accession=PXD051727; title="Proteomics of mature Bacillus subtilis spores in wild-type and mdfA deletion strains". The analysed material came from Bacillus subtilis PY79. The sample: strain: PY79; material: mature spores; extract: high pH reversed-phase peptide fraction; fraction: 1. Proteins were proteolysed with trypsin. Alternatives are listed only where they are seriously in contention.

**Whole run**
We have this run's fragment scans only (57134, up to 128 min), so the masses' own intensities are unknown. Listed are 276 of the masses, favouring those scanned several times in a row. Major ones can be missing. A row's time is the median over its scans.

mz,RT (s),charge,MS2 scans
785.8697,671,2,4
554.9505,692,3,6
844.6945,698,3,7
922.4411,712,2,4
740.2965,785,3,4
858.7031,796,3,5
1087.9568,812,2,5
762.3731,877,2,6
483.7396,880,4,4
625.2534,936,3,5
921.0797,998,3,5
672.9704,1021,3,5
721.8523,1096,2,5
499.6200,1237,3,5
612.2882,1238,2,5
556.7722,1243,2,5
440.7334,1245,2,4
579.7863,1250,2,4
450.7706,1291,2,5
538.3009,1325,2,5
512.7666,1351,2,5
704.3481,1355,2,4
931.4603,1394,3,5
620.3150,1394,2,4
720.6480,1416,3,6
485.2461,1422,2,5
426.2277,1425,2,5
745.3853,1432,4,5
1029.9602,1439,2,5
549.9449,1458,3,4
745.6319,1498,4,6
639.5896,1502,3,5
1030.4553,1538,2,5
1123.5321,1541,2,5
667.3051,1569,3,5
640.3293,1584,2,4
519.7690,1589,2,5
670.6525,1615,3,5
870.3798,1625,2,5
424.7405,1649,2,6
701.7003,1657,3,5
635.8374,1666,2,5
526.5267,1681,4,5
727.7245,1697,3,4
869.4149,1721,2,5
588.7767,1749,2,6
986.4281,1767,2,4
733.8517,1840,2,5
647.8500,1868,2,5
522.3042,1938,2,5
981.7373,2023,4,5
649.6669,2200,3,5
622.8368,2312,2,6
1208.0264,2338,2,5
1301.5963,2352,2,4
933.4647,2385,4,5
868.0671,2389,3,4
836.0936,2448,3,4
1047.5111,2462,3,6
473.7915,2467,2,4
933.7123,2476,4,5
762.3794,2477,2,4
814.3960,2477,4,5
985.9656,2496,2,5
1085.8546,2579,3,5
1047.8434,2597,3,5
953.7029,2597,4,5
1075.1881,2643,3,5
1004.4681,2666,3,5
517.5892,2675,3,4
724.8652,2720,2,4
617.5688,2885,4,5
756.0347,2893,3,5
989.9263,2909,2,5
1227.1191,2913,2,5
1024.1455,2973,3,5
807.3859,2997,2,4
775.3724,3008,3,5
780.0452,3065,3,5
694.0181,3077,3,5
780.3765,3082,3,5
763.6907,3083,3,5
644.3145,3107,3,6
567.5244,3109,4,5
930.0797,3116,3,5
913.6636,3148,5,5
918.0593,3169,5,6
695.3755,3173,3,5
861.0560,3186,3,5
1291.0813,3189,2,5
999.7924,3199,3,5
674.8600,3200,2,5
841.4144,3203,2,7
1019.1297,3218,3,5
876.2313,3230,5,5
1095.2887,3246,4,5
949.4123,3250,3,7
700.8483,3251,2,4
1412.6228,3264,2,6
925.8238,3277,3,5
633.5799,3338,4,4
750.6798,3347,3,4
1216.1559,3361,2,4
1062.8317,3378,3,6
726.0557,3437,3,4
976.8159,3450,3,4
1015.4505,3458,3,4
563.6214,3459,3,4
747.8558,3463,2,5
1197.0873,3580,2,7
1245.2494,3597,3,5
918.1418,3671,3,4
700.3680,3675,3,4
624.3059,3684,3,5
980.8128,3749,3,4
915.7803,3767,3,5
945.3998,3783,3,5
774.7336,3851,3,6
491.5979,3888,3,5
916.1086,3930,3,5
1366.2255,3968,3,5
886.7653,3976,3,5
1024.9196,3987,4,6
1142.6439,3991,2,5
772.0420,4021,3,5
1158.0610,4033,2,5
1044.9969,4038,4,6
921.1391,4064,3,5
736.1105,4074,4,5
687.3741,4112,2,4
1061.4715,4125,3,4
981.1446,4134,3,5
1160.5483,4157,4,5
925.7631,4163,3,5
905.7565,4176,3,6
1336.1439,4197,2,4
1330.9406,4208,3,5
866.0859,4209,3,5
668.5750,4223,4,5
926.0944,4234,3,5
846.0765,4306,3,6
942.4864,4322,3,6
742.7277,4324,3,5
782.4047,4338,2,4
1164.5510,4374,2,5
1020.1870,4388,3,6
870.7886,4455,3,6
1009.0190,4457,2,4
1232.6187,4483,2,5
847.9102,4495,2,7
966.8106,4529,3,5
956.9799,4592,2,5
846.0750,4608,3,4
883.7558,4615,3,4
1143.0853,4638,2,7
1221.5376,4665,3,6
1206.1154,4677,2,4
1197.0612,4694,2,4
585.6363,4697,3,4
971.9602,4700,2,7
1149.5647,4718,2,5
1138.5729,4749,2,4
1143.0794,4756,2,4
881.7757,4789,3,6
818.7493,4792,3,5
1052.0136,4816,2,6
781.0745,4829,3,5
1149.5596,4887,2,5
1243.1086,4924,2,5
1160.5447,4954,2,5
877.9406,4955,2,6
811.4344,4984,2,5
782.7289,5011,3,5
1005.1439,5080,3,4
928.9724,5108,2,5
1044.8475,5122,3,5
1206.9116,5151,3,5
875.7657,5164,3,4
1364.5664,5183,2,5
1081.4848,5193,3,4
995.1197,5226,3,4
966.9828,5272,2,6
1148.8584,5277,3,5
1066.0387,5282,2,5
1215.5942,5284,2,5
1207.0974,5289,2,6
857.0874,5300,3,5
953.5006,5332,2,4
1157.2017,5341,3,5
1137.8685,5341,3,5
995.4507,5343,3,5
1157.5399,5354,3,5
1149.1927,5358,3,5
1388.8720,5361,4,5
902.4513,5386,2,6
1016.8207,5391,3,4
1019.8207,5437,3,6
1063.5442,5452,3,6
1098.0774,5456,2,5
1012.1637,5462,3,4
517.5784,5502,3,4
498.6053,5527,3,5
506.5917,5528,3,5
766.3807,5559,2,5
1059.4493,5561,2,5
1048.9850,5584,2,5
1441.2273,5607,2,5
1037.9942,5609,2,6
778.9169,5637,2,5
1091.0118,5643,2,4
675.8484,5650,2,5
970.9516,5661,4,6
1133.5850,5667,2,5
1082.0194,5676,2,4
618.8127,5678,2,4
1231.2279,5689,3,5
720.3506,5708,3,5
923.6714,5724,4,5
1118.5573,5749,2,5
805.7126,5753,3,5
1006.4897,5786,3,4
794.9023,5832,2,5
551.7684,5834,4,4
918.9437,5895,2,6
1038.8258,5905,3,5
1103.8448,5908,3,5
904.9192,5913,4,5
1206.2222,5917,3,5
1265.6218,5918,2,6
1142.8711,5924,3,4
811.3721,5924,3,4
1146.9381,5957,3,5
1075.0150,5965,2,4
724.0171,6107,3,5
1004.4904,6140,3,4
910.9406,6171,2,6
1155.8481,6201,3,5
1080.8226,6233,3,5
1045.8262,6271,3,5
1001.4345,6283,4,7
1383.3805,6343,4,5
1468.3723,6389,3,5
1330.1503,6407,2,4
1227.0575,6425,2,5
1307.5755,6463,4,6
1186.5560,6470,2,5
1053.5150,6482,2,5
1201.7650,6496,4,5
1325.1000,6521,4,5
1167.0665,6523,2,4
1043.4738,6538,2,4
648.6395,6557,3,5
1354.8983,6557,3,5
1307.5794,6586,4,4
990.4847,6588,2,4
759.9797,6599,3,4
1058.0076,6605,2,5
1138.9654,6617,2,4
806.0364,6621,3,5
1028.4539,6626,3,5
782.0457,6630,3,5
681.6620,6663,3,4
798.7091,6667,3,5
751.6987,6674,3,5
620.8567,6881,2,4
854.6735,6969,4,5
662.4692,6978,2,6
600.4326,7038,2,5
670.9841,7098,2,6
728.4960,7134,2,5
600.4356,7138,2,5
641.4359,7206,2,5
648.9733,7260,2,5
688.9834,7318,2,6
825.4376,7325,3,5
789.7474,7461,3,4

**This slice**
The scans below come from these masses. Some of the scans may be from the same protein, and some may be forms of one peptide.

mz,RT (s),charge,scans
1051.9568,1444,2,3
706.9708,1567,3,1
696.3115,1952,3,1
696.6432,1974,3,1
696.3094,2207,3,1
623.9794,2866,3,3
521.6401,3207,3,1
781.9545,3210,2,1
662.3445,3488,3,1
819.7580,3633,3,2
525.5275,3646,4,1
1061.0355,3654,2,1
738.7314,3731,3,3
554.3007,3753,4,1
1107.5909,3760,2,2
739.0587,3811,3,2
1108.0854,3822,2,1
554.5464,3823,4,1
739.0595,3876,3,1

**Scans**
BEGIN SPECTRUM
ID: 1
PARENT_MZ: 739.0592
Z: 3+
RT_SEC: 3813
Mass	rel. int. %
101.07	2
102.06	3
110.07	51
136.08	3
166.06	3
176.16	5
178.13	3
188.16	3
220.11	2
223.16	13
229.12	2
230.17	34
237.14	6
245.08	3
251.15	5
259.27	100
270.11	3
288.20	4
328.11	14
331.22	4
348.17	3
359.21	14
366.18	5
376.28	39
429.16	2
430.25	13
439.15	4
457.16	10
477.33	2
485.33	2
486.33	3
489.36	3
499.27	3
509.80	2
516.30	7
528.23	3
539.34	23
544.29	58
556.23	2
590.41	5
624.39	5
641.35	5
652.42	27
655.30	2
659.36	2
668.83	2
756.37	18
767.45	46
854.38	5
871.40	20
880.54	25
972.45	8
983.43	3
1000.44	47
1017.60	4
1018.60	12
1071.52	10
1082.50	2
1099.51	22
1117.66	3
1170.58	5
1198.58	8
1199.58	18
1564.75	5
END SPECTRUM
Matched peaks: Imm-E 102.06 | Imm-H 110.07 | Imm-Y 136.08 | internal HI-CO 223.16 | internal EV 229.12 | cleaved tag 230.17 | internal VH 237.14 | internal DE 245.08 | internal HI 251.15 | internal PN(deam)D 328.11 | a1 331.22 | b1 359.21 | internal HID 366.18 | y1 376.28 | b2 430.25 | internal PN(deam)DE 457.16 | a3 516.30 | y2 539.34 | b3 544.29 | internal PN(deam)DEV 556.23 | b4 641.35 | y3 652.42 | internal PN(deam)DEVV 655.30 | b5 756.37 | y4 767.45 | b6-NH3 854.38 | b6 871.40 | y5 880.54 | a7 972.45 | b7-NH3 983.43 | b7 1000.44 | y6 1017.60 | a8 1071.52 | b8 1099.51 | a9 1170.58 | b9 1198.58
Putative peptide: (tmt)-EANPN(deam)DEVVHIDLYK(tmt)
Estimated confidence: confident
Competing matches: -
Source protein: FMN-dependent NADH:quinone oxidoreductase 2 (azoR2, O32224)

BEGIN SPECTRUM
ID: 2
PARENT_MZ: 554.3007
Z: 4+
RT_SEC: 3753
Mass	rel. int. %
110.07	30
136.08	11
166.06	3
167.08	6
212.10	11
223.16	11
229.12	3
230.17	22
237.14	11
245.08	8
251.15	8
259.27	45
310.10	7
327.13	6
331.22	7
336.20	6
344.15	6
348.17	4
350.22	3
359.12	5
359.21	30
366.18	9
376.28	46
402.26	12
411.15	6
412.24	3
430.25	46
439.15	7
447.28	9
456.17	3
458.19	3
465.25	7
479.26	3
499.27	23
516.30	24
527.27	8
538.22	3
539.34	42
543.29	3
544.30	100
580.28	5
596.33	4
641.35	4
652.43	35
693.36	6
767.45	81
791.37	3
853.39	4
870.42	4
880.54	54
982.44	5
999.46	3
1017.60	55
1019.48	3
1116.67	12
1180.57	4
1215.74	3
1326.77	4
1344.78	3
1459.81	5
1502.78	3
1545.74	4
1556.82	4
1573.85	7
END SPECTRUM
Against scan 1, the neutral mass is about 0.98 Da lighter. Shared peaks include that scan's b3, b4, y1, y2, y3, y4, y5 and y6. Moved by the same mass: that scan's b6 to 870.42, b7 to 999.46.
Matched peaks: Imm-H 110.07 | Imm-Y 136.08 | internal NP 212.10 | internal HI-CO 223.16 | internal EV 229.12 | cleaved tag 230.17 | internal VH 237.14 | internal DE 245.08 | internal HI 251.15 | internal PND 327.13 | a1 331.22 | internal VVH 336.20 | internal DEV 344.15 | internal VHI 350.22 | internal NDE 359.12 | b1 359.21 | internal HID 366.18 | y1 376.28 | a2 402.26 | b2-H2O 412.24 | b2 430.25 | internal PNDE 456.17 | internal NDEV 458.19 | internal EVVH 465.25 | internal HIDL 479.26 | a3 516.30 | b3-NH3 527.27 | y2 539.34 | b3 544.30 | b4 641.35 | y3 652.43 | y4 767.45 | b6-NH3 853.39 | b6 870.42 | y5 880.54 | b7-NH3 982.44 | b7 999.46 | y6 1017.60 | y7 1116.67 | b9-NH3 1180.57 | y8 1215.74 | y9-H2O 1326.77 | y9 1344.78 | y10 1459.81 | b12-NH3 1545.74 | y11-NH3 1556.82 | y11 1573.85
Putative peptide: (tmt)-EANPNDEVVHIDLYK(tmt)
Estimated confidence: confident
Competing matches: -
Source protein: FMN-dependent NADH:quinone oxidoreductase 2 (azoR2, O32224)

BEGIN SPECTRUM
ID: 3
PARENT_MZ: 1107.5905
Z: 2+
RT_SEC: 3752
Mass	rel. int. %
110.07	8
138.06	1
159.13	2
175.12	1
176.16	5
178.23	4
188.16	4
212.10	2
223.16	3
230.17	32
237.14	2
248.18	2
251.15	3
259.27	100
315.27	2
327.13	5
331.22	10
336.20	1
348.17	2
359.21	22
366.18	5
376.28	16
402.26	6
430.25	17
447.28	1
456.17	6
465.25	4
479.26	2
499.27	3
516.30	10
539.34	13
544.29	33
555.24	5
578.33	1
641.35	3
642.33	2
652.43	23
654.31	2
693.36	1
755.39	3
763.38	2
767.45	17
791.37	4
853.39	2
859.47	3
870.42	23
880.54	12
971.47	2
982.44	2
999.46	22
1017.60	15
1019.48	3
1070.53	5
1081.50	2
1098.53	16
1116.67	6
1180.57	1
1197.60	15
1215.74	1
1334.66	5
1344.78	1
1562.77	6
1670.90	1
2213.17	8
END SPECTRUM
The same neutral mass as scan 2, in a different charge state and at about the same time. The peaks in common include scan 2's y2, y3, y4, y5, y6, y7, y8 and y9.
Matched peaks: Imm-H 110.07 | internal NP 212.10 | internal HI-CO 223.16 | cleaved tag 230.17 | internal VH 237.14 | internal HI 251.15 | internal PND 327.13 | a1 331.22 | internal VVH 336.20 | b1 359.21 | internal HID 366.18 | y1 376.28 | a2 402.26 | b2 430.25 | internal PNDE 456.17 | internal EVVH 465.25 | internal HIDL 479.26 | a3 516.30 | y2 539.34 | b3 544.29 | internal PNDEV 555.24 | b4 641.35 | y3 652.43 | internal PNDEVV 654.31 | b5 755.39 | y4 767.45 | b6-NH3 853.39 | b6 870.42 | y5 880.54 | a7 971.47 | b7-NH3 982.44 | b7 999.46 | y6 1017.60 | a8 1070.53 | b8-NH3 1081.50 | b8 1098.53 | y7 1116.67 | b9-NH3 1180.57 | b9 1197.60 | y8 1215.74 | b10 1334.66 | y9 1344.78 | b12 1562.77 | y12 1670.90
Putative peptide: (tmt)-EANPNDEVVHIDLYK(tmt)
Estimated confidence: confident
Competing matches: -
Source protein: FMN-dependent NADH:quinone oxidoreductase 2 (azoR2, O32224)

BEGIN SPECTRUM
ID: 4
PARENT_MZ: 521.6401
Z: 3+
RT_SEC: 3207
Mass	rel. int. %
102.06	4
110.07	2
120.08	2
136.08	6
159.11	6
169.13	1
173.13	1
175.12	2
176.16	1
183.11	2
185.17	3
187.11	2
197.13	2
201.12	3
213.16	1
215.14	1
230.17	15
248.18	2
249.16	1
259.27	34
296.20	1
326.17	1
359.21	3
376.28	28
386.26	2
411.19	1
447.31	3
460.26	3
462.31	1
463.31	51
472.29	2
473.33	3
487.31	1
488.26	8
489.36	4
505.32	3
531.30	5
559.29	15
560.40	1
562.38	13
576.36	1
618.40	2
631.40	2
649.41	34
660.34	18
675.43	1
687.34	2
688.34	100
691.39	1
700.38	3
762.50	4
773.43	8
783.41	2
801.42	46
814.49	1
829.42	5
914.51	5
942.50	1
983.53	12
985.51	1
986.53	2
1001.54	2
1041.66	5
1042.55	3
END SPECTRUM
Matched peaks: Imm-E 102.06 | internal SV-CO 159.11 | internal IS-CO 173.13 | internal IS-H2O 183.11 | internal SV 187.11 | internal IS 201.12 | cleaved tag 230.17 | b1 359.21 | y1 376.28 | a2 460.26 | y2 463.31 | b2 488.26 | a3 531.30 | b3 559.29 | y3 562.38 | y4-H2O 631.40 | y4 649.41 | a4 660.34 | b4 688.34 | y5 762.50 | a5 773.43 | b5-H2O 783.41 | b5 801.42 | b6 914.51 | b7-H2O 983.53 | b7 1001.54
Putative peptide: (tmt)-EEAEIISVSK(tmt)
Estimated confidence: confident
Competing matches: -
Source protein: Septum site-determining protein MinC (minC, Q01463)

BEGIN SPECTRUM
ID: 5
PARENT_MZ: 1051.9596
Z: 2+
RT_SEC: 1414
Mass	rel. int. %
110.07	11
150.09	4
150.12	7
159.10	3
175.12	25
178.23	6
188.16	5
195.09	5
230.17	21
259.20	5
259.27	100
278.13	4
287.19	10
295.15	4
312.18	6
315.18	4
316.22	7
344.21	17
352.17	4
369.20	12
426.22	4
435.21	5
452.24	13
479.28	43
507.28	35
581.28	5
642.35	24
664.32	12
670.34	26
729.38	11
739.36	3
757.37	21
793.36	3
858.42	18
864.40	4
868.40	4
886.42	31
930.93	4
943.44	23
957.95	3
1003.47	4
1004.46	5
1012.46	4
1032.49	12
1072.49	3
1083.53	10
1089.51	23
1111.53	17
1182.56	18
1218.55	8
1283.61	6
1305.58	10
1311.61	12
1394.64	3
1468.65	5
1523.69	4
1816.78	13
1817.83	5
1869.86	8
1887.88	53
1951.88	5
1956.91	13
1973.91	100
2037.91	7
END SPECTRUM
Matched peaks: Imm-H 110.07 | y1 175.12 | cleaved tag 230.17 | a1 259.20 | b1 287.19 | y2-NH3 295.15 | y2 312.18 | a2 316.22 | b2 344.21 | y3-NH3 352.17 | y3 369.20 | y4-CH4SO 452.24 | a3 479.28 | b3 507.28 | y5-CH4SO 581.28 | a4 642.35 | b4 670.34 | a5 729.38 | b5-H2O 739.36 | b5 757.37 | a6 858.42 | b6-H2O 868.40 | b6 886.42 | b7 943.44 | a9 1083.53 | b9 1111.53 | b10 1182.56 | a11 1283.61 | b11 1311.61 | b12-CH4SO 1394.64 | b13-CH4SO 1523.69
Putative peptide: (tmt)-GGYYSEGPAAEM(ox)EM(ox)GHR
Estimated confidence: confident
Competing matches: -
Source protein: FMN-dependent NADH:quinone oxidoreductase 2 (azoR2, O32224)

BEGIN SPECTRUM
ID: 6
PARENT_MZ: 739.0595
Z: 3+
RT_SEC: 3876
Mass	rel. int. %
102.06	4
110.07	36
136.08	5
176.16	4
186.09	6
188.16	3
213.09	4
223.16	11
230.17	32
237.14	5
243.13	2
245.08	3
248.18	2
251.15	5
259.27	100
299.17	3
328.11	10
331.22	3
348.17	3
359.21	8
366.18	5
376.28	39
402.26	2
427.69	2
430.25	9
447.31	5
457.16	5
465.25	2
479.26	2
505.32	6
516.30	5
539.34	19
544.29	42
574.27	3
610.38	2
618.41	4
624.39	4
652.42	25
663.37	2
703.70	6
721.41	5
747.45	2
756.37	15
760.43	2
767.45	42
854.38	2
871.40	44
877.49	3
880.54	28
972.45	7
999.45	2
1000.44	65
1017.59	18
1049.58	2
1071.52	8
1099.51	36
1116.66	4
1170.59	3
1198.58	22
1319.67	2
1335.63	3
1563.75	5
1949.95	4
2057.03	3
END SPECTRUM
The same precursor as scan 1. The peaks in common include that scan's b8, b9, y1, y2, y3, y4, y5 and y6.
Matched peaks: Imm-E 102.06 | Imm-H 110.07 | Imm-Y 136.08 | internal AN 186.09 | internal PN(deam) 213.09 | internal HI-CO 223.16 | cleaved tag 230.17 | internal VH 237.14 | internal DE 245.08 | internal HI 251.15 | internal PN(deam)D 328.11 | a1 331.22 | b1 359.21 | internal HID 366.18 | y1 376.28 | a2 402.26 | b2 430.25 | internal PN(deam)DE 457.16 | internal EVVH 465.25 | internal HIDL 479.26 | a3 516.30 | y2 539.34 | b3 544.29 | y3 652.42 | b5 756.37 | y4 767.45 | b6-NH3 854.38 | b6 871.40 | y5 880.54 | a7 972.45 | b7 1000.44 | y6 1017.59 | a8 1071.52 | b8 1099.51 | y7 1116.66 | a9 1170.59 | b9 1198.58 | b10 1335.63 | b12 1563.75
Putative peptide: (tmt)-EANPN(deam)DEVVHIDLYK(tmt)
Estimated confidence: fairly confident
Competing matches: -
Source protein: FMN-dependent NADH:quinone oxidoreductase 2 (azoR2, O32224)

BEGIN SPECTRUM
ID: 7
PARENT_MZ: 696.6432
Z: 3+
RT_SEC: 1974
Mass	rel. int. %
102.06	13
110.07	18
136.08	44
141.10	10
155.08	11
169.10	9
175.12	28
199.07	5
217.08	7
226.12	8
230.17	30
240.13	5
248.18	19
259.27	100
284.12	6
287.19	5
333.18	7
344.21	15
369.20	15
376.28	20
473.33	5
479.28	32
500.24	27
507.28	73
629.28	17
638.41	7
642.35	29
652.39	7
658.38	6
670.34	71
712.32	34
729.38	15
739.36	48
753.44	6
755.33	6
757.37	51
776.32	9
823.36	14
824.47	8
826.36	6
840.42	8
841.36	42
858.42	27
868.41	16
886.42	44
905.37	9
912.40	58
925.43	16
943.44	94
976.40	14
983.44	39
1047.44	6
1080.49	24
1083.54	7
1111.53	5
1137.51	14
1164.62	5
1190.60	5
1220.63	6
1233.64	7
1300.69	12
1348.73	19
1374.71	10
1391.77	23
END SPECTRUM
Matched peaks: Imm-E 102.06 | Imm-H 110.07 | Imm-Y 136.08 | internal PA-CO 141.10 | internal GP 155.08 | internal PA 169.10 | y1 175.12 | internal SE-H2O 199.07 | internal SE 217.08 | internal GPA 226.12 | cleaved tag 230.17 | internal PAA 240.13 | internal EGP 284.12 | b1 287.19 | b2 344.21 | y3 369.20 | a3 479.28 | y4 500.24 | b3 507.28 | y5 629.28 | a4 642.35 | b4 670.34 | y6-CH4SO 712.32 | a5 729.38 | b5-H2O 739.36 | b5 757.37 | y6 776.32 | y7-CH4SO 841.36 | a6 858.42 | b6-H2O 868.41 | b6 886.42 | y7 905.37 | y8-CH4SO 912.40 | b7-H2O 925.43 | b7 943.44 | y8 976.40 | y9-CH4SO 983.44 | y9 1047.44 | y10-CH4SO 1080.49 | a9 1083.54 | b9 1111.53 | y11-CH4SO 1137.51
Putative peptide: (tmt)-GGYYSEGPAAEM(ox)EMGHR as its M+1 isotope
Estimated confidence: confident
Competing matches: -
Source protein: FMN-dependent NADH:quinone oxidoreductase 2 (azoR2, O32224)

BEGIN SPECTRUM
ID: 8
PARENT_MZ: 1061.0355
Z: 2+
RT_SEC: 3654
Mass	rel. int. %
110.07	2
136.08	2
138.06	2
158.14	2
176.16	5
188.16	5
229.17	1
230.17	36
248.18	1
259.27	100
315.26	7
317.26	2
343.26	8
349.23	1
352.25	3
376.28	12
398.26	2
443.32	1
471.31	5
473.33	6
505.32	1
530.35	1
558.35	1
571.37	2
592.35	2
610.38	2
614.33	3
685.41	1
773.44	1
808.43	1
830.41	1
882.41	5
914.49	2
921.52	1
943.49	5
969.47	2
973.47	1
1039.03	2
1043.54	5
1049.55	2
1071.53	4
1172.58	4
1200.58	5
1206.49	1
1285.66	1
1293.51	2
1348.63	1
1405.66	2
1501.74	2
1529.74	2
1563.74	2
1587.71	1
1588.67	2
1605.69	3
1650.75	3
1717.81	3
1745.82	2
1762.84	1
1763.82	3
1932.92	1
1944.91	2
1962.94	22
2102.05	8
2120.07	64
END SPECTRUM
Matched peaks: cleaved tag 230.17 | a1 315.26 | b1 343.26 | y1 376.28 | a2 443.32 | b2 471.31 | y2 505.32 | a3 530.35 | b3 558.35 | y3 592.35 | b6 773.44 | y5 808.43 | y6 921.52 | a8 1043.54 | b8 1071.53 | a9 1172.58 | b9 1200.58 | y9 1348.63 | y10 1405.66 | a12 1501.74 | b12 1529.74 | y12 1563.74 | y13 1650.75 | a14 1717.81 | b14 1745.82
Putative peptide: (tmt)-LQSGTGFEELSESEK(tmt) with a sodium ion in place of a proton (+21.982 Da); the site is not settled
Estimated confidence: fairly confident
Competing matches: -
Source protein: FMN-dependent NADH:quinone oxidoreductase 2 (azoR2, O32224)

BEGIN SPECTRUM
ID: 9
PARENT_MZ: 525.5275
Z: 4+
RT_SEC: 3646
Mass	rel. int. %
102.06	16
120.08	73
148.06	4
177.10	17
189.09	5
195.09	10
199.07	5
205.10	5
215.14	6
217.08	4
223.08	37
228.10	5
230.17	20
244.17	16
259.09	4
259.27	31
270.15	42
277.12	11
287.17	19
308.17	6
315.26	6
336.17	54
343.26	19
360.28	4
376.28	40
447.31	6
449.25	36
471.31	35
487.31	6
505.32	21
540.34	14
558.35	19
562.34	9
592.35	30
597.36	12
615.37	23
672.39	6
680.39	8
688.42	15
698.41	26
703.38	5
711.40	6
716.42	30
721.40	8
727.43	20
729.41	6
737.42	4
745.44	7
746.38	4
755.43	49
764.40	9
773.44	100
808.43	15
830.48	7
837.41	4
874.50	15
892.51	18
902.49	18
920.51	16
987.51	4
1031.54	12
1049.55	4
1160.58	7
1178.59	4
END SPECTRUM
Relative to scan 8, the neutral mass is about 21.98 Da lighter. Recurring here: that scan's b1, b2, b3, b6, y1, y2, y3 and y5. Shifted by that mass: that scan's b8 to 1049.55, b9 to 1178.59.
Matched peaks: Imm-E 102.06 | Imm-F 120.08 | internal GF-CO 177.10 | internal SE-CO 189.09 | internal SE-H2O 199.07 | internal GF 205.10 | internal SE 217.08 | cleaved tag 230.17 | internal EE 259.09 | internal FE 277.12 | a1 315.26 | b1 343.26 | y1 376.28 | b2 471.31 | y2-H2O 487.31 | y2 505.32 | b3-H2O 540.34 | b3 558.35 | y3 592.35 | b4-H2O 597.36 | b4 615.37 | a5 688.42 | b5-H2O 698.41 | y4-H2O 703.38 | b5 716.42 | y4 721.40 | a6 745.44 | b6-H2O 755.43 | b6 773.44 | y5 808.43 | a7 892.51 | b7-H2O 902.49 | b7 920.51 | b8-H2O 1031.54 | b8 1049.55 | b9-H2O 1160.58 | b9 1178.59
Putative peptide: (tmt)-LQSGTGFEELSESEK(tmt)
Estimated confidence: confident
Competing matches: -
Source protein: FMN-dependent NADH:quinone oxidoreductase 2 (azoR2, O32224)

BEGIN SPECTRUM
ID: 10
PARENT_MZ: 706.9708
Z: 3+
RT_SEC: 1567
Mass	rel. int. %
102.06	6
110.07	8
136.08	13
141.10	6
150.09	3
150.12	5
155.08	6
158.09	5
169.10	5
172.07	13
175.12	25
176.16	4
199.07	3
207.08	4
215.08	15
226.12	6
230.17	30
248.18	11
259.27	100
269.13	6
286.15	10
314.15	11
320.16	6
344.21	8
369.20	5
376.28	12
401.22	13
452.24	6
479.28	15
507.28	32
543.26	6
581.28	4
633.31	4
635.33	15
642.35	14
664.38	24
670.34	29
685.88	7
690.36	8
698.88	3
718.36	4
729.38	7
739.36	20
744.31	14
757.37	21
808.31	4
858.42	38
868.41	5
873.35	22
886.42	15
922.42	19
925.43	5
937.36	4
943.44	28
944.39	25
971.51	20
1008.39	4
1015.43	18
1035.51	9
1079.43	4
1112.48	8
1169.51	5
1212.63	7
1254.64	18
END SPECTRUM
Compared with scan 5, this peptide measures about 15.99 Da heavier. Recurring here: that scan's b2, b3, b4, b5, b6, b7, y1 and y3.
Matched peaks: Imm-E 102.06 | Imm-H 110.07 | Imm-Y 136.08 | y1-NH3 158.09 | y1 175.12 | internal GPA 226.12 | cleaved tag 230.17 | b2 344.21 | y3 369.20 | y4-CH4SO 452.24 | a3 479.28 | b3 507.28 | y5-CH4SO 581.28 | a4 642.35 | b4 670.34 | a5 729.38 | b5-H2O 739.36 | y6-CH4SO 744.31 | b5 757.37 | y6 808.31 | a6 858.42 | b6-H2O 868.41 | y7-CH4SO 873.35 | b6 886.42 | b7-H2O 925.43 | y7 937.36 | b7 943.44 | y8-CH4SO 944.39 | y8 1008.39 | y9-CH4SO 1015.43 | y9 1079.43 | y10-CH4SO 1112.48 | y11-CH4SO 1169.51
Putative peptide: (tmt)-GGYYSEGPAAEM(diox)EM(ox)GHR
Estimated confidence: fairly confident
Competing matches: -
Source protein: FMN-dependent NADH:quinone oxidoreductase 2 (azoR2, O32224)

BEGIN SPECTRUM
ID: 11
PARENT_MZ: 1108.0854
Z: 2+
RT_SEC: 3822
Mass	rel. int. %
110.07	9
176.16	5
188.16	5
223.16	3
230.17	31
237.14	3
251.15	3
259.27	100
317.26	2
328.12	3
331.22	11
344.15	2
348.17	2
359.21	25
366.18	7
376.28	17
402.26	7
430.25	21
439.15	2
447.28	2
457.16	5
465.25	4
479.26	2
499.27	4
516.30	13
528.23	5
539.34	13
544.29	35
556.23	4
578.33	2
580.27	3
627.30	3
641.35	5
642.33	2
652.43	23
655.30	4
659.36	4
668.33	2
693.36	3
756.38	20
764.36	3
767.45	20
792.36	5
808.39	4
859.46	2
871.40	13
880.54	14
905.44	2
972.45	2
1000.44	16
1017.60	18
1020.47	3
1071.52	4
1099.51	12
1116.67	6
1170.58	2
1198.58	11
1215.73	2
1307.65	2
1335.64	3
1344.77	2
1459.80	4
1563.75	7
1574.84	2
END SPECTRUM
Same neutral mass as scan 6, in a different charge state. Recurring here: that scan's b12, y1, y2, y3, y4, y5, y6 and y7.
Matched peaks: Imm-H 110.07 | internal HI-CO 223.16 | cleaved tag 230.17 | internal VH 237.14 | internal HI 251.15 | internal PN(deam)D 328.12 | a1 331.22 | internal DEV 344.15 | b1 359.21 | internal HID 366.18 | y1 376.28 | a2 402.26 | b2 430.25 | internal PN(deam)DE 457.16 | internal EVVH 465.25 | internal HIDL 479.26 | a3 516.30 | y2 539.34 | b3 544.29 | internal PN(deam)DEV 556.23 | b4 641.35 | y3 652.43 | internal PN(deam)DEVV 655.30 | b10^2 668.33 | b5 756.38 | y4 767.45 | b6 871.40 | y5 880.54 | a7 972.45 | b7 1000.44 | y6 1017.60 | a8 1071.52 | b8 1099.51 | y7 1116.67 | a9 1170.58 | b9 1198.58 | y8 1215.73 | a10 1307.65 | b10 1335.64 | y9 1344.77 | y10 1459.80 | b12 1563.75 | y11 1574.84
Putative peptide: (tmt)-EANPN(deam)DEVVHIDLYK(tmt)
Estimated confidence: confident
Competing matches: -
Source protein: FMN-dependent NADH:quinone oxidoreductase 2 (azoR2, O32224)

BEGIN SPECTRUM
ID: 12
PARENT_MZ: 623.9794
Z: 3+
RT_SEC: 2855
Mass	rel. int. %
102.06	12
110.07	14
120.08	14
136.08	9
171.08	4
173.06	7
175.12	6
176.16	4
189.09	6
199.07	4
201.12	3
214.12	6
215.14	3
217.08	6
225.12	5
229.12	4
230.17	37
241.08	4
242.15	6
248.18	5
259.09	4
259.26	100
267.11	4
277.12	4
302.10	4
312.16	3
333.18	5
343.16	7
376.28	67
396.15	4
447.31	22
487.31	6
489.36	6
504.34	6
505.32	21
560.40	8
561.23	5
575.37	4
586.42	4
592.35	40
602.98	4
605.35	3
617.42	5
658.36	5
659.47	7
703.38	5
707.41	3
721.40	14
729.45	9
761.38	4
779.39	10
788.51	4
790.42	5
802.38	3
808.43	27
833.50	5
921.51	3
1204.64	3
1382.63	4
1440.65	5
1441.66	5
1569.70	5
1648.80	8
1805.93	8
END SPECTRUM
Against scan 9, this peptide measures about 229.16 Da lighter. Shared peaks include scan 9's y1, y2, y3, y4 and y5. Shifted by that mass: scan 9's b2 to 242.15.
Matched peaks: Imm-E 102.06 | Imm-F 120.08 | b2-NH3 225.12 | cleaved tag 230.17 | b2 242.15 | b3-NH3 312.16 | y1 376.28 | y2-H2O 487.31 | y2 505.32 | y3 592.35 | y4-H2O 703.38 | y4 721.40 | y5-H2O 790.42 | b8-H2O 802.38 | y5 808.43 | y6 921.51
Putative peptide: LQSGTGFEELSESEK(tmt)
Estimated confidence: confident
Competing matches: -
Source protein: FMN-dependent NADH:quinone oxidoreductase 2 (azoR2, O32224)

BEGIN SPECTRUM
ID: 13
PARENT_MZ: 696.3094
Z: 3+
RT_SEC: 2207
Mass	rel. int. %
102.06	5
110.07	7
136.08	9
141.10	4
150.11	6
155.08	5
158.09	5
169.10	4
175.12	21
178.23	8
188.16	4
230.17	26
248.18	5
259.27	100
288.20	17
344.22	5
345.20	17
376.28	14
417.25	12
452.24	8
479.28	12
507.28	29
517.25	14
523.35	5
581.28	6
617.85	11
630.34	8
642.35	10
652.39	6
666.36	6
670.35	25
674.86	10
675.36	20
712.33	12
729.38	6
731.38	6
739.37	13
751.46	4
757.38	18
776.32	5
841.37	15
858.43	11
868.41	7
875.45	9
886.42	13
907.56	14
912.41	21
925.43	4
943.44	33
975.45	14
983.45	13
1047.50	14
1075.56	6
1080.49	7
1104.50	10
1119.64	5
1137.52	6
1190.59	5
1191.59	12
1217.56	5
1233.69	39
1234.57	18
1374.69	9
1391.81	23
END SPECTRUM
Relative to scan 5, the neutral mass is about 16.00 Da lighter. Shared peaks include that scan's b2, b3, b4, b5, b6, b7 and y1.
Matched peaks: Imm-E 102.06 | Imm-H 110.07 | Imm-Y 136.08 | y1-NH3 158.09 | y1 175.12 | cleaved tag 230.17 | b2 344.22 | y4-CH4SO 452.24 | a3 479.28 | b3 507.28 | y5-CH4SO 581.28 | a4 642.35 | b4 670.35 | y6-CH4SO 712.33 | a5 729.38 | b5-H2O 739.37 | b5 757.38 | y6 776.32 | y7-CH4SO 841.37 | a6 858.43 | b6-H2O 868.41 | b6 886.42 | y8-CH4SO 912.41 | b7-H2O 925.43 | b7 943.44 | y9-CH4SO 983.45 | y10-CH4SO 1080.49 | y11-CH4SO 1137.52
Putative peptide: (tmt)-GGYYSEGPAAEMEM(ox)GHR
Estimated confidence: tentative
Competing matches: (tmt)-GGYYSEGPAAEM(ox)EMGHR - tentative
Source protein: FMN-dependent NADH:quinone oxidoreductase 2 (azoR2, O32224)

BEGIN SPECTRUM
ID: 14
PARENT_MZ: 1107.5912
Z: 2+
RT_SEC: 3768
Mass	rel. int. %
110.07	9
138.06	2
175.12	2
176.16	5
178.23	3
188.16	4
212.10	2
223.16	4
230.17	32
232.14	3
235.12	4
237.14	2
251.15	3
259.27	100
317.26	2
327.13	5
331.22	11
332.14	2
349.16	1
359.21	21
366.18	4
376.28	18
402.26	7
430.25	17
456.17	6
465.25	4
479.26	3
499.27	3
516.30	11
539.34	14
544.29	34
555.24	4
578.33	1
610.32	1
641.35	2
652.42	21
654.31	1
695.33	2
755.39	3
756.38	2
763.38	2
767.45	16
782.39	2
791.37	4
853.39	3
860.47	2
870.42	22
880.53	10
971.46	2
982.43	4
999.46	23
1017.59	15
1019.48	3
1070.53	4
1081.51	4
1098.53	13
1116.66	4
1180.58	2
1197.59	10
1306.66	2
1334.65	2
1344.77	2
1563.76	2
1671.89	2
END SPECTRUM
Same precursor as scan 3 and at about the same time. The peaks in common include that scan's y1, y2, y3, y4, y5, y6, y7 and y9.
Matched peaks: Imm-H 110.07 | internal NP 212.10 | internal HI-CO 223.16 | cleaved tag 230.17 | internal VH 237.14 | internal HI 251.15 | internal PND 327.13 | a1 331.22 | b1 359.21 | internal HID 366.18 | y1 376.28 | a2 402.26 | b2 430.25 | internal PNDE 456.17 | internal EVVH 465.25 | internal HIDL 479.26 | a3 516.30 | y2 539.34 | b3 544.29 | internal PNDEV 555.24 | b4 641.35 | y3 652.42 | internal PNDEVV 654.31 | b5 755.39 | y4 767.45 | b6-NH3 853.39 | b6 870.42 | y5 880.53 | a7 971.46 | b7-NH3 982.43 | b7 999.46 | y6 1017.59 | a8 1070.53 | b8-NH3 1081.51 | b8 1098.53 | y7 1116.66 | b9 1197.59 | a10 1306.66 | b10 1334.65 | y9 1344.77
Putative peptide: (tmt)-EANPNDEVVHIDLYK(tmt)
Estimated confidence: confident
Competing matches: -
Source protein: FMN-dependent NADH:quinone oxidoreductase 2 (azoR2, O32224)

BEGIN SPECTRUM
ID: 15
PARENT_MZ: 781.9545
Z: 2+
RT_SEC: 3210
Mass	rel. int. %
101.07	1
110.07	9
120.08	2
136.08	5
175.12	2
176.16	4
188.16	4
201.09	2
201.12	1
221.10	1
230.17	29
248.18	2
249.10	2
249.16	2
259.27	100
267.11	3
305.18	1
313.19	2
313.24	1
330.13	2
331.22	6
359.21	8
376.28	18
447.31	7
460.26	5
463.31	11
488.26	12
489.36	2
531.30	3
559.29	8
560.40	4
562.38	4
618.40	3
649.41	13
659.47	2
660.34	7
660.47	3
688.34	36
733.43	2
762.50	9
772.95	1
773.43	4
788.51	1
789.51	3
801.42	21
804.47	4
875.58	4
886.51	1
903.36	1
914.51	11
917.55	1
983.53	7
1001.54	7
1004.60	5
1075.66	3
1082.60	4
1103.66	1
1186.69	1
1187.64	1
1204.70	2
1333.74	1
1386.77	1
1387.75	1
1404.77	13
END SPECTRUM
Same neutral mass as scan 4, in a different charge state and at about the same time. Recurring here: scan 4's b5, b6, b7, y1, y2, y3, y4 and y5.
Matched peaks: internal EA 201.09 | internal IS 201.12 | cleaved tag 230.17 | internal EAE 330.13 | a1 331.22 | b1 359.21 | y1 376.28 | a2 460.26 | y2 463.31 | b2 488.26 | a3 531.30 | b3 559.29 | y3 562.38 | y4 649.41 | a4 660.34 | b4 688.34 | y5 762.50 | precursor-H2O^2 772.95 | a5 773.43 | b5 801.42 | y6 875.58 | a6 886.51 | b6 914.51 | b7-H2O 983.53 | b7 1001.54 | y8 1075.66 | b8-H2O 1082.60 | y9-H2O 1186.69 | b9 1187.64 | y9 1204.70
Putative peptide: (tmt)-EEAEIISVSK(tmt)
Estimated confidence: confident
Competing matches: -
Source protein: Septum site-determining protein MinC (minC, Q01463)

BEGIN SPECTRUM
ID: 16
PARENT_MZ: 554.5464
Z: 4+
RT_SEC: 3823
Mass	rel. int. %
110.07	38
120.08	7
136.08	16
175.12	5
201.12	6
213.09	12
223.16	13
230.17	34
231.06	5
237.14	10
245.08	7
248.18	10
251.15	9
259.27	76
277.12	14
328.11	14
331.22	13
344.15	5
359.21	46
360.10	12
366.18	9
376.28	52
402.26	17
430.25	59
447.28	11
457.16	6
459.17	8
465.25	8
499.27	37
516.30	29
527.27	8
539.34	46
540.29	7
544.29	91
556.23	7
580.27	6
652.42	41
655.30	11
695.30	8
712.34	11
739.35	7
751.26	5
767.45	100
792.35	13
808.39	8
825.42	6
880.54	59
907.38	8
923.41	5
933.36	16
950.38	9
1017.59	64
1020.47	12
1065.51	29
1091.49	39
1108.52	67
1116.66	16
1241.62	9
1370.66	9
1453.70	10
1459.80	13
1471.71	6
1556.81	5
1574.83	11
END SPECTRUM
Same neutral mass as scan 6, in a different charge state. The peaks in common include scan 6's b3, y1, y2, y3, y4, y5, y6 and y7.
Matched peaks: Imm-H 110.07 | Imm-Y 136.08 | internal PN(deam) 213.09 | internal HI-CO 223.16 | cleaved tag 230.17 | internal N(deam)D 231.06 | internal VH 237.14 | internal DE 245.08 | internal HI 251.15 | internal PN(deam)D 328.11 | a1 331.22 | internal DEV 344.15 | b1 359.21 | internal N(deam)DE 360.10 | internal HID 366.18 | y1 376.28 | a2 402.26 | b2 430.25 | internal PN(deam)DE 457.16 | internal N(deam)DEV 459.17 | internal EVVH 465.25 | a3 516.30 | b3-NH3 527.27 | y2 539.34 | b3 544.29 | internal PN(deam)DEV 556.23 | y3 652.42 | internal PN(deam)DEVV 655.30 | b5-NH3 739.35 | y4 767.45 | y5 880.54 | y6 1017.59 | y7 1116.66 | y10 1459.80 | y11-H2O 1556.81 | y11 1574.83
Putative peptide: (tmt)-EANPN(deam)DEVVHIDLYK(tmt)
Estimated confidence: fairly confident
Competing matches: -
Source protein: FMN-dependent NADH:quinone oxidoreductase 2 (azoR2, O32224)

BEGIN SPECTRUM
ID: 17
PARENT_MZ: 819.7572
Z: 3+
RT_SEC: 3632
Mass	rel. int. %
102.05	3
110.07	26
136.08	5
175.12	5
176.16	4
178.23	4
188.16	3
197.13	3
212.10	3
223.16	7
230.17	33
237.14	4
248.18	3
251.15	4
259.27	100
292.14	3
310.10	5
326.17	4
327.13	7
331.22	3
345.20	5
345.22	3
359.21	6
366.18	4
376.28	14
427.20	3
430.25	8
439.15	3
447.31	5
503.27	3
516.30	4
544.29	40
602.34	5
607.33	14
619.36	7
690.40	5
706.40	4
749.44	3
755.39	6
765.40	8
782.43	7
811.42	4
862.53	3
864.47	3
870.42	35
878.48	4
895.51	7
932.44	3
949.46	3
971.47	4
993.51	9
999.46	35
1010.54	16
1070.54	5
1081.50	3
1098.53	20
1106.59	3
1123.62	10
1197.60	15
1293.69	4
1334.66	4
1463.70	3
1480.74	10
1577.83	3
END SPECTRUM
Relative to scan 2, the neutral mass is about 243.08 Da heavier. Recurring here: that scan's b1, b2, b3, b6 and b7. Shifted by that mass: that scan's y1 to 619.36 (y3 here), y2 to 782.43 (y4 here), y3 to 895.51 (y5 here), y4 to 1010.54 (y6 here), y5 to 1123.62 (y7 here).
Matched peaks: Imm-E 102.05 | Imm-H 110.07 | Imm-Y 136.08 | internal NP 212.10 | internal HI-CO 223.16 | cleaved tag 230.17 | internal VH 237.14 | internal HI 251.15 | internal PND 327.13 | a1 331.22 | b1 359.21 | internal HID 366.18 | b2 430.25 | a3 516.30 | b3 544.29 | y3-NH3 602.34 | y3 619.36 | internal DLYK(tmt) 749.44 | b5 755.39 | y4-NH3 765.40 | y4 782.43 | b6 870.42 | y5-NH3 878.48 | y5 895.51 | a7 971.47 | y6-NH3 993.51 | b7 999.46 | y6 1010.54 | a8 1070.54 | b8-NH3 1081.50 | b8 1098.53 | y7-NH3 1106.59 | y7 1123.62 | b9 1197.60 | b10 1334.66
Putative peptide: (tmt)-EANPNDEVVHIDLYK(tmt)EN
Estimated confidence: confident
Competing matches: -
Source protein: FMN-dependent NADH:quinone oxidoreductase 2 (azoR2, O32224)

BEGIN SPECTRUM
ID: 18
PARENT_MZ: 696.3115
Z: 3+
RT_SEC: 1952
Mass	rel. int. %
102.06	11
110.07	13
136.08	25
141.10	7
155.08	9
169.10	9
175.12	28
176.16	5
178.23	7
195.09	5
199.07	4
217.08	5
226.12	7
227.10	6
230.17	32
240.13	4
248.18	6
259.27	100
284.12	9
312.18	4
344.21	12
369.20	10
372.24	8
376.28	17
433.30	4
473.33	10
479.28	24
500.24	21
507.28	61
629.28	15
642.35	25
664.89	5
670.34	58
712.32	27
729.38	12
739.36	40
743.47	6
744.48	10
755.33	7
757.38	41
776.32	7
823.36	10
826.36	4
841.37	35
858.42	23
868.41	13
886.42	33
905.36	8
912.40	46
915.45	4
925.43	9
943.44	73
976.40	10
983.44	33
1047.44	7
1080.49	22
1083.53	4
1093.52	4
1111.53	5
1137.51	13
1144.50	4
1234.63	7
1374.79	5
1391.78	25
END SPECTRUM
Relative to scan 5, this peptide measures about 15.99 Da lighter. The peaks in common include scan 5's b4, b5, b6, b7, b9, y1, y2 and y3.
Matched peaks: Imm-E 102.06 | Imm-H 110.07 | Imm-Y 136.08 | internal PA-CO 141.10 | internal GP 155.08 | internal PA 169.10 | y1 175.12 | internal GH 195.09 | internal SE-H2O 199.07 | internal SE 217.08 | internal GPA 226.12 | cleaved tag 230.17 | internal PAA 240.13 | internal EGP 284.12 | y2 312.18 | b2 344.21 | y3 369.20 | a3 479.28 | y4 500.24 | b3 507.28 | y5 629.28 | a4 642.35 | b4 670.34 | y6-CH4SO 712.32 | a5 729.38 | b5-H2O 739.36 | b5 757.38 | y6 776.32 | y7-CH4SO 841.37 | a6 858.42 | b6-H2O 868.41 | b6 886.42 | y7 905.36 | y8-CH4SO 912.40 | a7 915.45 | b7-H2O 925.43 | b7 943.44 | y8 976.40 | y9-CH4SO 983.44 | y9 1047.44 | y10-CH4SO 1080.49 | a9 1083.53 | b9-H2O 1093.52 | b9 1111.53 | y11-CH4SO 1137.51 | y10 1144.50
Putative peptide: (tmt)-GGYYSEGPAAEM(ox)EMGHR
Estimated confidence: confident
Competing matches: -
Source protein: FMN-dependent NADH:quinone oxidoreductase 2 (azoR2, O32224)

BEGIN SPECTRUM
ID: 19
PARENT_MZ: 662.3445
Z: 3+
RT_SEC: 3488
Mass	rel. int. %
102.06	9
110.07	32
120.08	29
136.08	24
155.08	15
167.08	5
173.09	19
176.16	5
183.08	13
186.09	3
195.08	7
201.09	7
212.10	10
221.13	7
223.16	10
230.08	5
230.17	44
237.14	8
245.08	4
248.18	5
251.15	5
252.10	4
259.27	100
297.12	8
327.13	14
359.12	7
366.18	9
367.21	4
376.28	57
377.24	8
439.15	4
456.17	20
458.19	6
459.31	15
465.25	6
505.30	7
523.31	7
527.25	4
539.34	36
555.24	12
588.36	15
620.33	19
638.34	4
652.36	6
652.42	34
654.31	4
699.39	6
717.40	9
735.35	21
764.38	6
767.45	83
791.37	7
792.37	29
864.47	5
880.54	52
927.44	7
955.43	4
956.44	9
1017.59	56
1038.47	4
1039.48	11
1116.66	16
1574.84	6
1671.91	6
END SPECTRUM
Compared with scan 3, the neutral mass is about 229.15 Da lighter. Shared peaks include that scan's y1, y2, y3, y4, y5, y6 and y7.
Matched peaks: a1 102.06 | Imm-H 110.07 | Imm-Y 136.08 | a2 173.09 | b2-H2O 183.08 | internal AN 186.09 | b2 201.09 | internal NP 212.10 | internal HI-CO 223.16 | internal ND 230.08 | cleaved tag 230.17 | internal VH 237.14 | internal DE 245.08 | internal HI 251.15 | b3-H2O 297.12 | internal PND 327.13 | internal NDE 359.12 | internal HID 366.18 | y1 376.28 | internal PNDE 456.17 | internal NDEV 458.19 | internal EVVH 465.25 | y2 539.34 | internal PNDEV 555.24 | y3 652.42 | internal PNDEVV 654.31 | y4 767.45 | y5 880.54 | y6 1017.59 | y7 1116.66
Putative peptide: EANPNDEVVHIDLYK(tmt)
Estimated confidence: confident
Competing matches: -
Source protein: FMN-dependent NADH:quinone oxidoreductase 2 (azoR2, O32224)

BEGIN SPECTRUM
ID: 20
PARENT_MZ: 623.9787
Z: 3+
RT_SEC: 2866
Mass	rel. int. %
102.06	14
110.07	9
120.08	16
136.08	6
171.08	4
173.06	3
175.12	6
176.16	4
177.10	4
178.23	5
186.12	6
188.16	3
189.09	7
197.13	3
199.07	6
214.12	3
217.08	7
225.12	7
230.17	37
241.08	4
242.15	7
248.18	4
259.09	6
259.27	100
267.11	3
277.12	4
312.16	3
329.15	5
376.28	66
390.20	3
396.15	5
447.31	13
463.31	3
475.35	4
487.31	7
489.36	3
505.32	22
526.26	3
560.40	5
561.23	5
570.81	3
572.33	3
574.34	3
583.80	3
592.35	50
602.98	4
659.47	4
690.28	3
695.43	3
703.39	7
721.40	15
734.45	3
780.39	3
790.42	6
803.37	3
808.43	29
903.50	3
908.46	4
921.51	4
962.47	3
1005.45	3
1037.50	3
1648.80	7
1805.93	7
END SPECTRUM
The same precursor as scan 12 and at about the same time. The peaks in common include scan 12's b2, y1, y2, y3, y4, y5 and y6.
Matched peaks: Imm-E 102.06 | Imm-F 120.08 | internal SE-CO 189.09 | internal SE-H2O 199.07 | internal SE 217.08 | b2-NH3 225.12 | cleaved tag 230.17 | internal EE-H2O 241.08 | b2 242.15 | internal EE 259.09 | internal FE 277.12 | b3-NH3 312.16 | y1 376.28 | y2-H2O 487.31 | y2 505.32 | b6-H2O 526.26 | y3-H2O 574.34 | y3 592.35 | y4-H2O 703.39 | y4 721.40 | y5-H2O 790.42 | y5 808.43 | y6-H2O 903.50 | y6 921.51
Putative peptide: LQSGTGFEELSESEK(tmt)
Estimated confidence: confident
Competing matches: -
Source protein: FMN-dependent NADH:quinone oxidoreductase 2 (azoR2, O32224)

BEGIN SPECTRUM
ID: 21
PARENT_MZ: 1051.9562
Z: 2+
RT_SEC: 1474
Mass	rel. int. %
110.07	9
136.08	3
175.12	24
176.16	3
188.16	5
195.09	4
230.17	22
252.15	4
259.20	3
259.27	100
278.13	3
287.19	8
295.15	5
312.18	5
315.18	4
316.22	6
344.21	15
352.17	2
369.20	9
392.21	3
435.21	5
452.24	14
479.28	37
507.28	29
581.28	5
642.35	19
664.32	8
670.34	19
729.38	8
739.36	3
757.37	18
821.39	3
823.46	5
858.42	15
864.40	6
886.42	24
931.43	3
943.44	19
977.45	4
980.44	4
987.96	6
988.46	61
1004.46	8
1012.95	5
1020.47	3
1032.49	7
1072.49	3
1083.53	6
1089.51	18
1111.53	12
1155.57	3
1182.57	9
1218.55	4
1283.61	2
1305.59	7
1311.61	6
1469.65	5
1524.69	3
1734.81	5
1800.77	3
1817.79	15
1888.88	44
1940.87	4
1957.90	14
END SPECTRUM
Same precursor as scan 5. Recurring here: scan 5's b6, b7, b9, b10, b11, y1, y2 and y3.
Matched peaks: Imm-H 110.07 | Imm-Y 136.08 | y1 175.12 | cleaved tag 230.17 | a1 259.20 | b1 287.19 | y2-NH3 295.15 | y2 312.18 | a2 316.22 | b2 344.21 | y3-NH3 352.17 | y3 369.20 | y4-CH4SO 452.24 | a3 479.28 | b3 507.28 | y5-CH4SO 581.28 | a4 642.35 | b4 670.34 | a5 729.38 | b5-H2O 739.36 | b5 757.37 | a6 858.42 | b6 886.42 | b7 943.44 | a9 1083.53 | b9 1111.53 | b10 1182.57 | a11 1283.61 | b11 1311.61
Putative peptide: (tmt)-GGYYSEGPAAEM(ox)EM(ox)GHR
Estimated confidence: confident
Competing matches: -
Source protein: FMN-dependent NADH:quinone oxidoreductase 2 (azoR2, O32224)

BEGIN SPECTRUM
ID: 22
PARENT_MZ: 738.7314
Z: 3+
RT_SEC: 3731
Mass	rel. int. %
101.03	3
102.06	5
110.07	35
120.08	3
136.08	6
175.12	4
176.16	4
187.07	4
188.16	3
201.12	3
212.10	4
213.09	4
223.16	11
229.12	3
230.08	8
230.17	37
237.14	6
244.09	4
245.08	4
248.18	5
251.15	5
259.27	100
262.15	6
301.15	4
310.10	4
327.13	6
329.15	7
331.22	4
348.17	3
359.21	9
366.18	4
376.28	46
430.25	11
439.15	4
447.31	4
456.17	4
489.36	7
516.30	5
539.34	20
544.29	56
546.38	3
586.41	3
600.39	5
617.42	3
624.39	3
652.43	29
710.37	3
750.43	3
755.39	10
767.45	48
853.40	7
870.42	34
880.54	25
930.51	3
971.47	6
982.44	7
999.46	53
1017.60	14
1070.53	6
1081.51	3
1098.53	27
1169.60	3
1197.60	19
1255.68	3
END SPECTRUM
Same neutral mass as scan 2, in a different charge state and at about the same time. Recurring here: scan 2's b6, b7, y1, y2, y3, y4, y5 and y6.
Matched peaks: Imm-E 102.06 | Imm-H 110.07 | Imm-Y 136.08 | internal EV-CO 201.12 | internal NP 212.10 | internal HI-CO 223.16 | internal EV 229.12 | internal ND 230.08 | cleaved tag 230.17 | internal VH 237.14 | internal DE 245.08 | internal HI 251.15 | internal PND 327.13 | a1 331.22 | b1 359.21 | internal HID 366.18 | y1 376.28 | b2 430.25 | internal PNDE 456.17 | a3 516.30 | y2 539.34 | b3 544.29 | y3 652.43 | y4-NH3 750.43 | b5 755.39 | y4 767.45 | b6-NH3 853.40 | b6 870.42 | y5 880.54 | a7 971.47 | b7-NH3 982.44 | b7 999.46 | y6 1017.60 | a8 1070.53 | b8-NH3 1081.51 | b8 1098.53 | a9 1169.60 | b9 1197.60
Putative peptide: (tmt)-EANPNDEVVHIDLYK(tmt)
Estimated confidence: confident
Competing matches: -
Source protein: FMN-dependent NADH:quinone oxidoreductase 2 (azoR2, O32224)

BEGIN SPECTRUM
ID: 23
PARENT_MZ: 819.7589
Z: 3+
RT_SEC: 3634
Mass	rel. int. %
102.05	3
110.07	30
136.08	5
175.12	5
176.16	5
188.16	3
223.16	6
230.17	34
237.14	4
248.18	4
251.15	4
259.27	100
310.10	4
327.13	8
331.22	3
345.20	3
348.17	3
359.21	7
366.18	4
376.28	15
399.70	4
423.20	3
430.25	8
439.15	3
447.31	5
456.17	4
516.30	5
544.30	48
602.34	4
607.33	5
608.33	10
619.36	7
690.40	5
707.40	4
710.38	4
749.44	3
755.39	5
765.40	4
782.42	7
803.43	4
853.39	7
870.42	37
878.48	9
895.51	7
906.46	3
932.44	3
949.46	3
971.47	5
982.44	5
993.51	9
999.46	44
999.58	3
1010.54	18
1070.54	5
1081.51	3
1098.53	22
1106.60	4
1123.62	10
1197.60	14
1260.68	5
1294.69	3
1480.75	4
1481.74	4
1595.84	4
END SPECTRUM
The same precursor as scan 17 and at about the same time. Shared peaks include scan 17's b7, b8, b9, y3, y4, y5, y6 and y7.
Matched peaks: Imm-E 102.05 | Imm-H 110.07 | Imm-Y 136.08 | internal HI-CO 223.16 | cleaved tag 230.17 | internal VH 237.14 | internal HI 251.15 | internal PND 327.13 | a1 331.22 | b1 359.21 | internal HID 366.18 | b2 430.25 | internal PNDE 456.17 | a3 516.30 | b3 544.30 | y3-NH3 602.34 | y3 619.36 | internal DLYK(tmt) 749.44 | b5 755.39 | y4-NH3 765.40 | y4 782.42 | b6-NH3 853.39 | b6 870.42 | y5-NH3 878.48 | y5 895.51 | a7 971.47 | b7-NH3 982.44 | y6-NH3 993.51 | b7 999.46 | y6 1010.54 | a8 1070.54 | b8-NH3 1081.51 | b8 1098.53 | y7-NH3 1106.60 | y7 1123.62 | b9 1197.60 | y8 1260.68
Putative peptide: (tmt)-EANPNDEVVHIDLYK(tmt)EN
Estimated confidence: confident
Competing matches: -
Source protein: FMN-dependent NADH:quinone oxidoreductase 2 (azoR2, O32224)

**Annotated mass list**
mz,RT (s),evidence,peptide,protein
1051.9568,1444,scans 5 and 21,(tmt)-GGYYSEGPAAEM(ox)EM(ox)GHR,azoR2
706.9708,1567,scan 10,(tmt)-GGYYSEGPAAEM(diox)EM(ox)GHR,azoR2
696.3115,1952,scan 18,(tmt)-GGYYSEGPAAEM(ox)EMGHR,azoR2
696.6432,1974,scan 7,(tmt)-GGYYSEGPAAEM(ox)EMGHR as its M+1 isotope,azoR2
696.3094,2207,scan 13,(tmt)-GGYYSEGPAAEMEM(ox)GHR (site uncertain),azoR2
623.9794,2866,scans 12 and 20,LQSGTGFEELSESEK(tmt),azoR2
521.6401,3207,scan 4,(tmt)-EEAEIISVSK(tmt),minC
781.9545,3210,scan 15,(tmt)-EEAEIISVSK(tmt),minC
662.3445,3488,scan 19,EANPNDEVVHIDLYK(tmt),azoR2
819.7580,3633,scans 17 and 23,(tmt)-EANPNDEVVHIDLYK(tmt)EN,azoR2
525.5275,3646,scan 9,(tmt)-LQSGTGFEELSESEK(tmt),azoR2
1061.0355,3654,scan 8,(tmt)-LQSGTGFEELSESEK(tmt) with a sodium ion in place of a proton (+21.982 Da) (unlocalised),azoR2
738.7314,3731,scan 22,(tmt)-EANPNDEVVHIDLYK(tmt),azoR2
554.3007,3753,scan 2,(tmt)-EANPNDEVVHIDLYK(tmt),azoR2
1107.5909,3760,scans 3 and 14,(tmt)-EANPNDEVVHIDLYK(tmt),azoR2
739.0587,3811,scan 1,(tmt)-EANPN(deam)DEVVHIDLYK(tmt),azoR2
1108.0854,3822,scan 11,(tmt)-EANPN(deam)DEVVHIDLYK(tmt),azoR2
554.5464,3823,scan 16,(tmt)-EANPN(deam)DEVVHIDLYK(tmt),azoR2
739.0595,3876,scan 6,(tmt)-EANPN(deam)DEVVHIDLYK(tmt),azoR2

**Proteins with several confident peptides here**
- Scans 1, 2, 3, 5, 6, 7, 8, 9, 10, 11, 12, 13, 14, 16, 17, 18, 19, 20, 21, 22 and 23: 4 peptides of FMN-dependent NADH:quinone oxidoreductase 2 (azoR2, O32224). These scans cover residues 32-48, 63-77 and 148-164 of its 211 residues.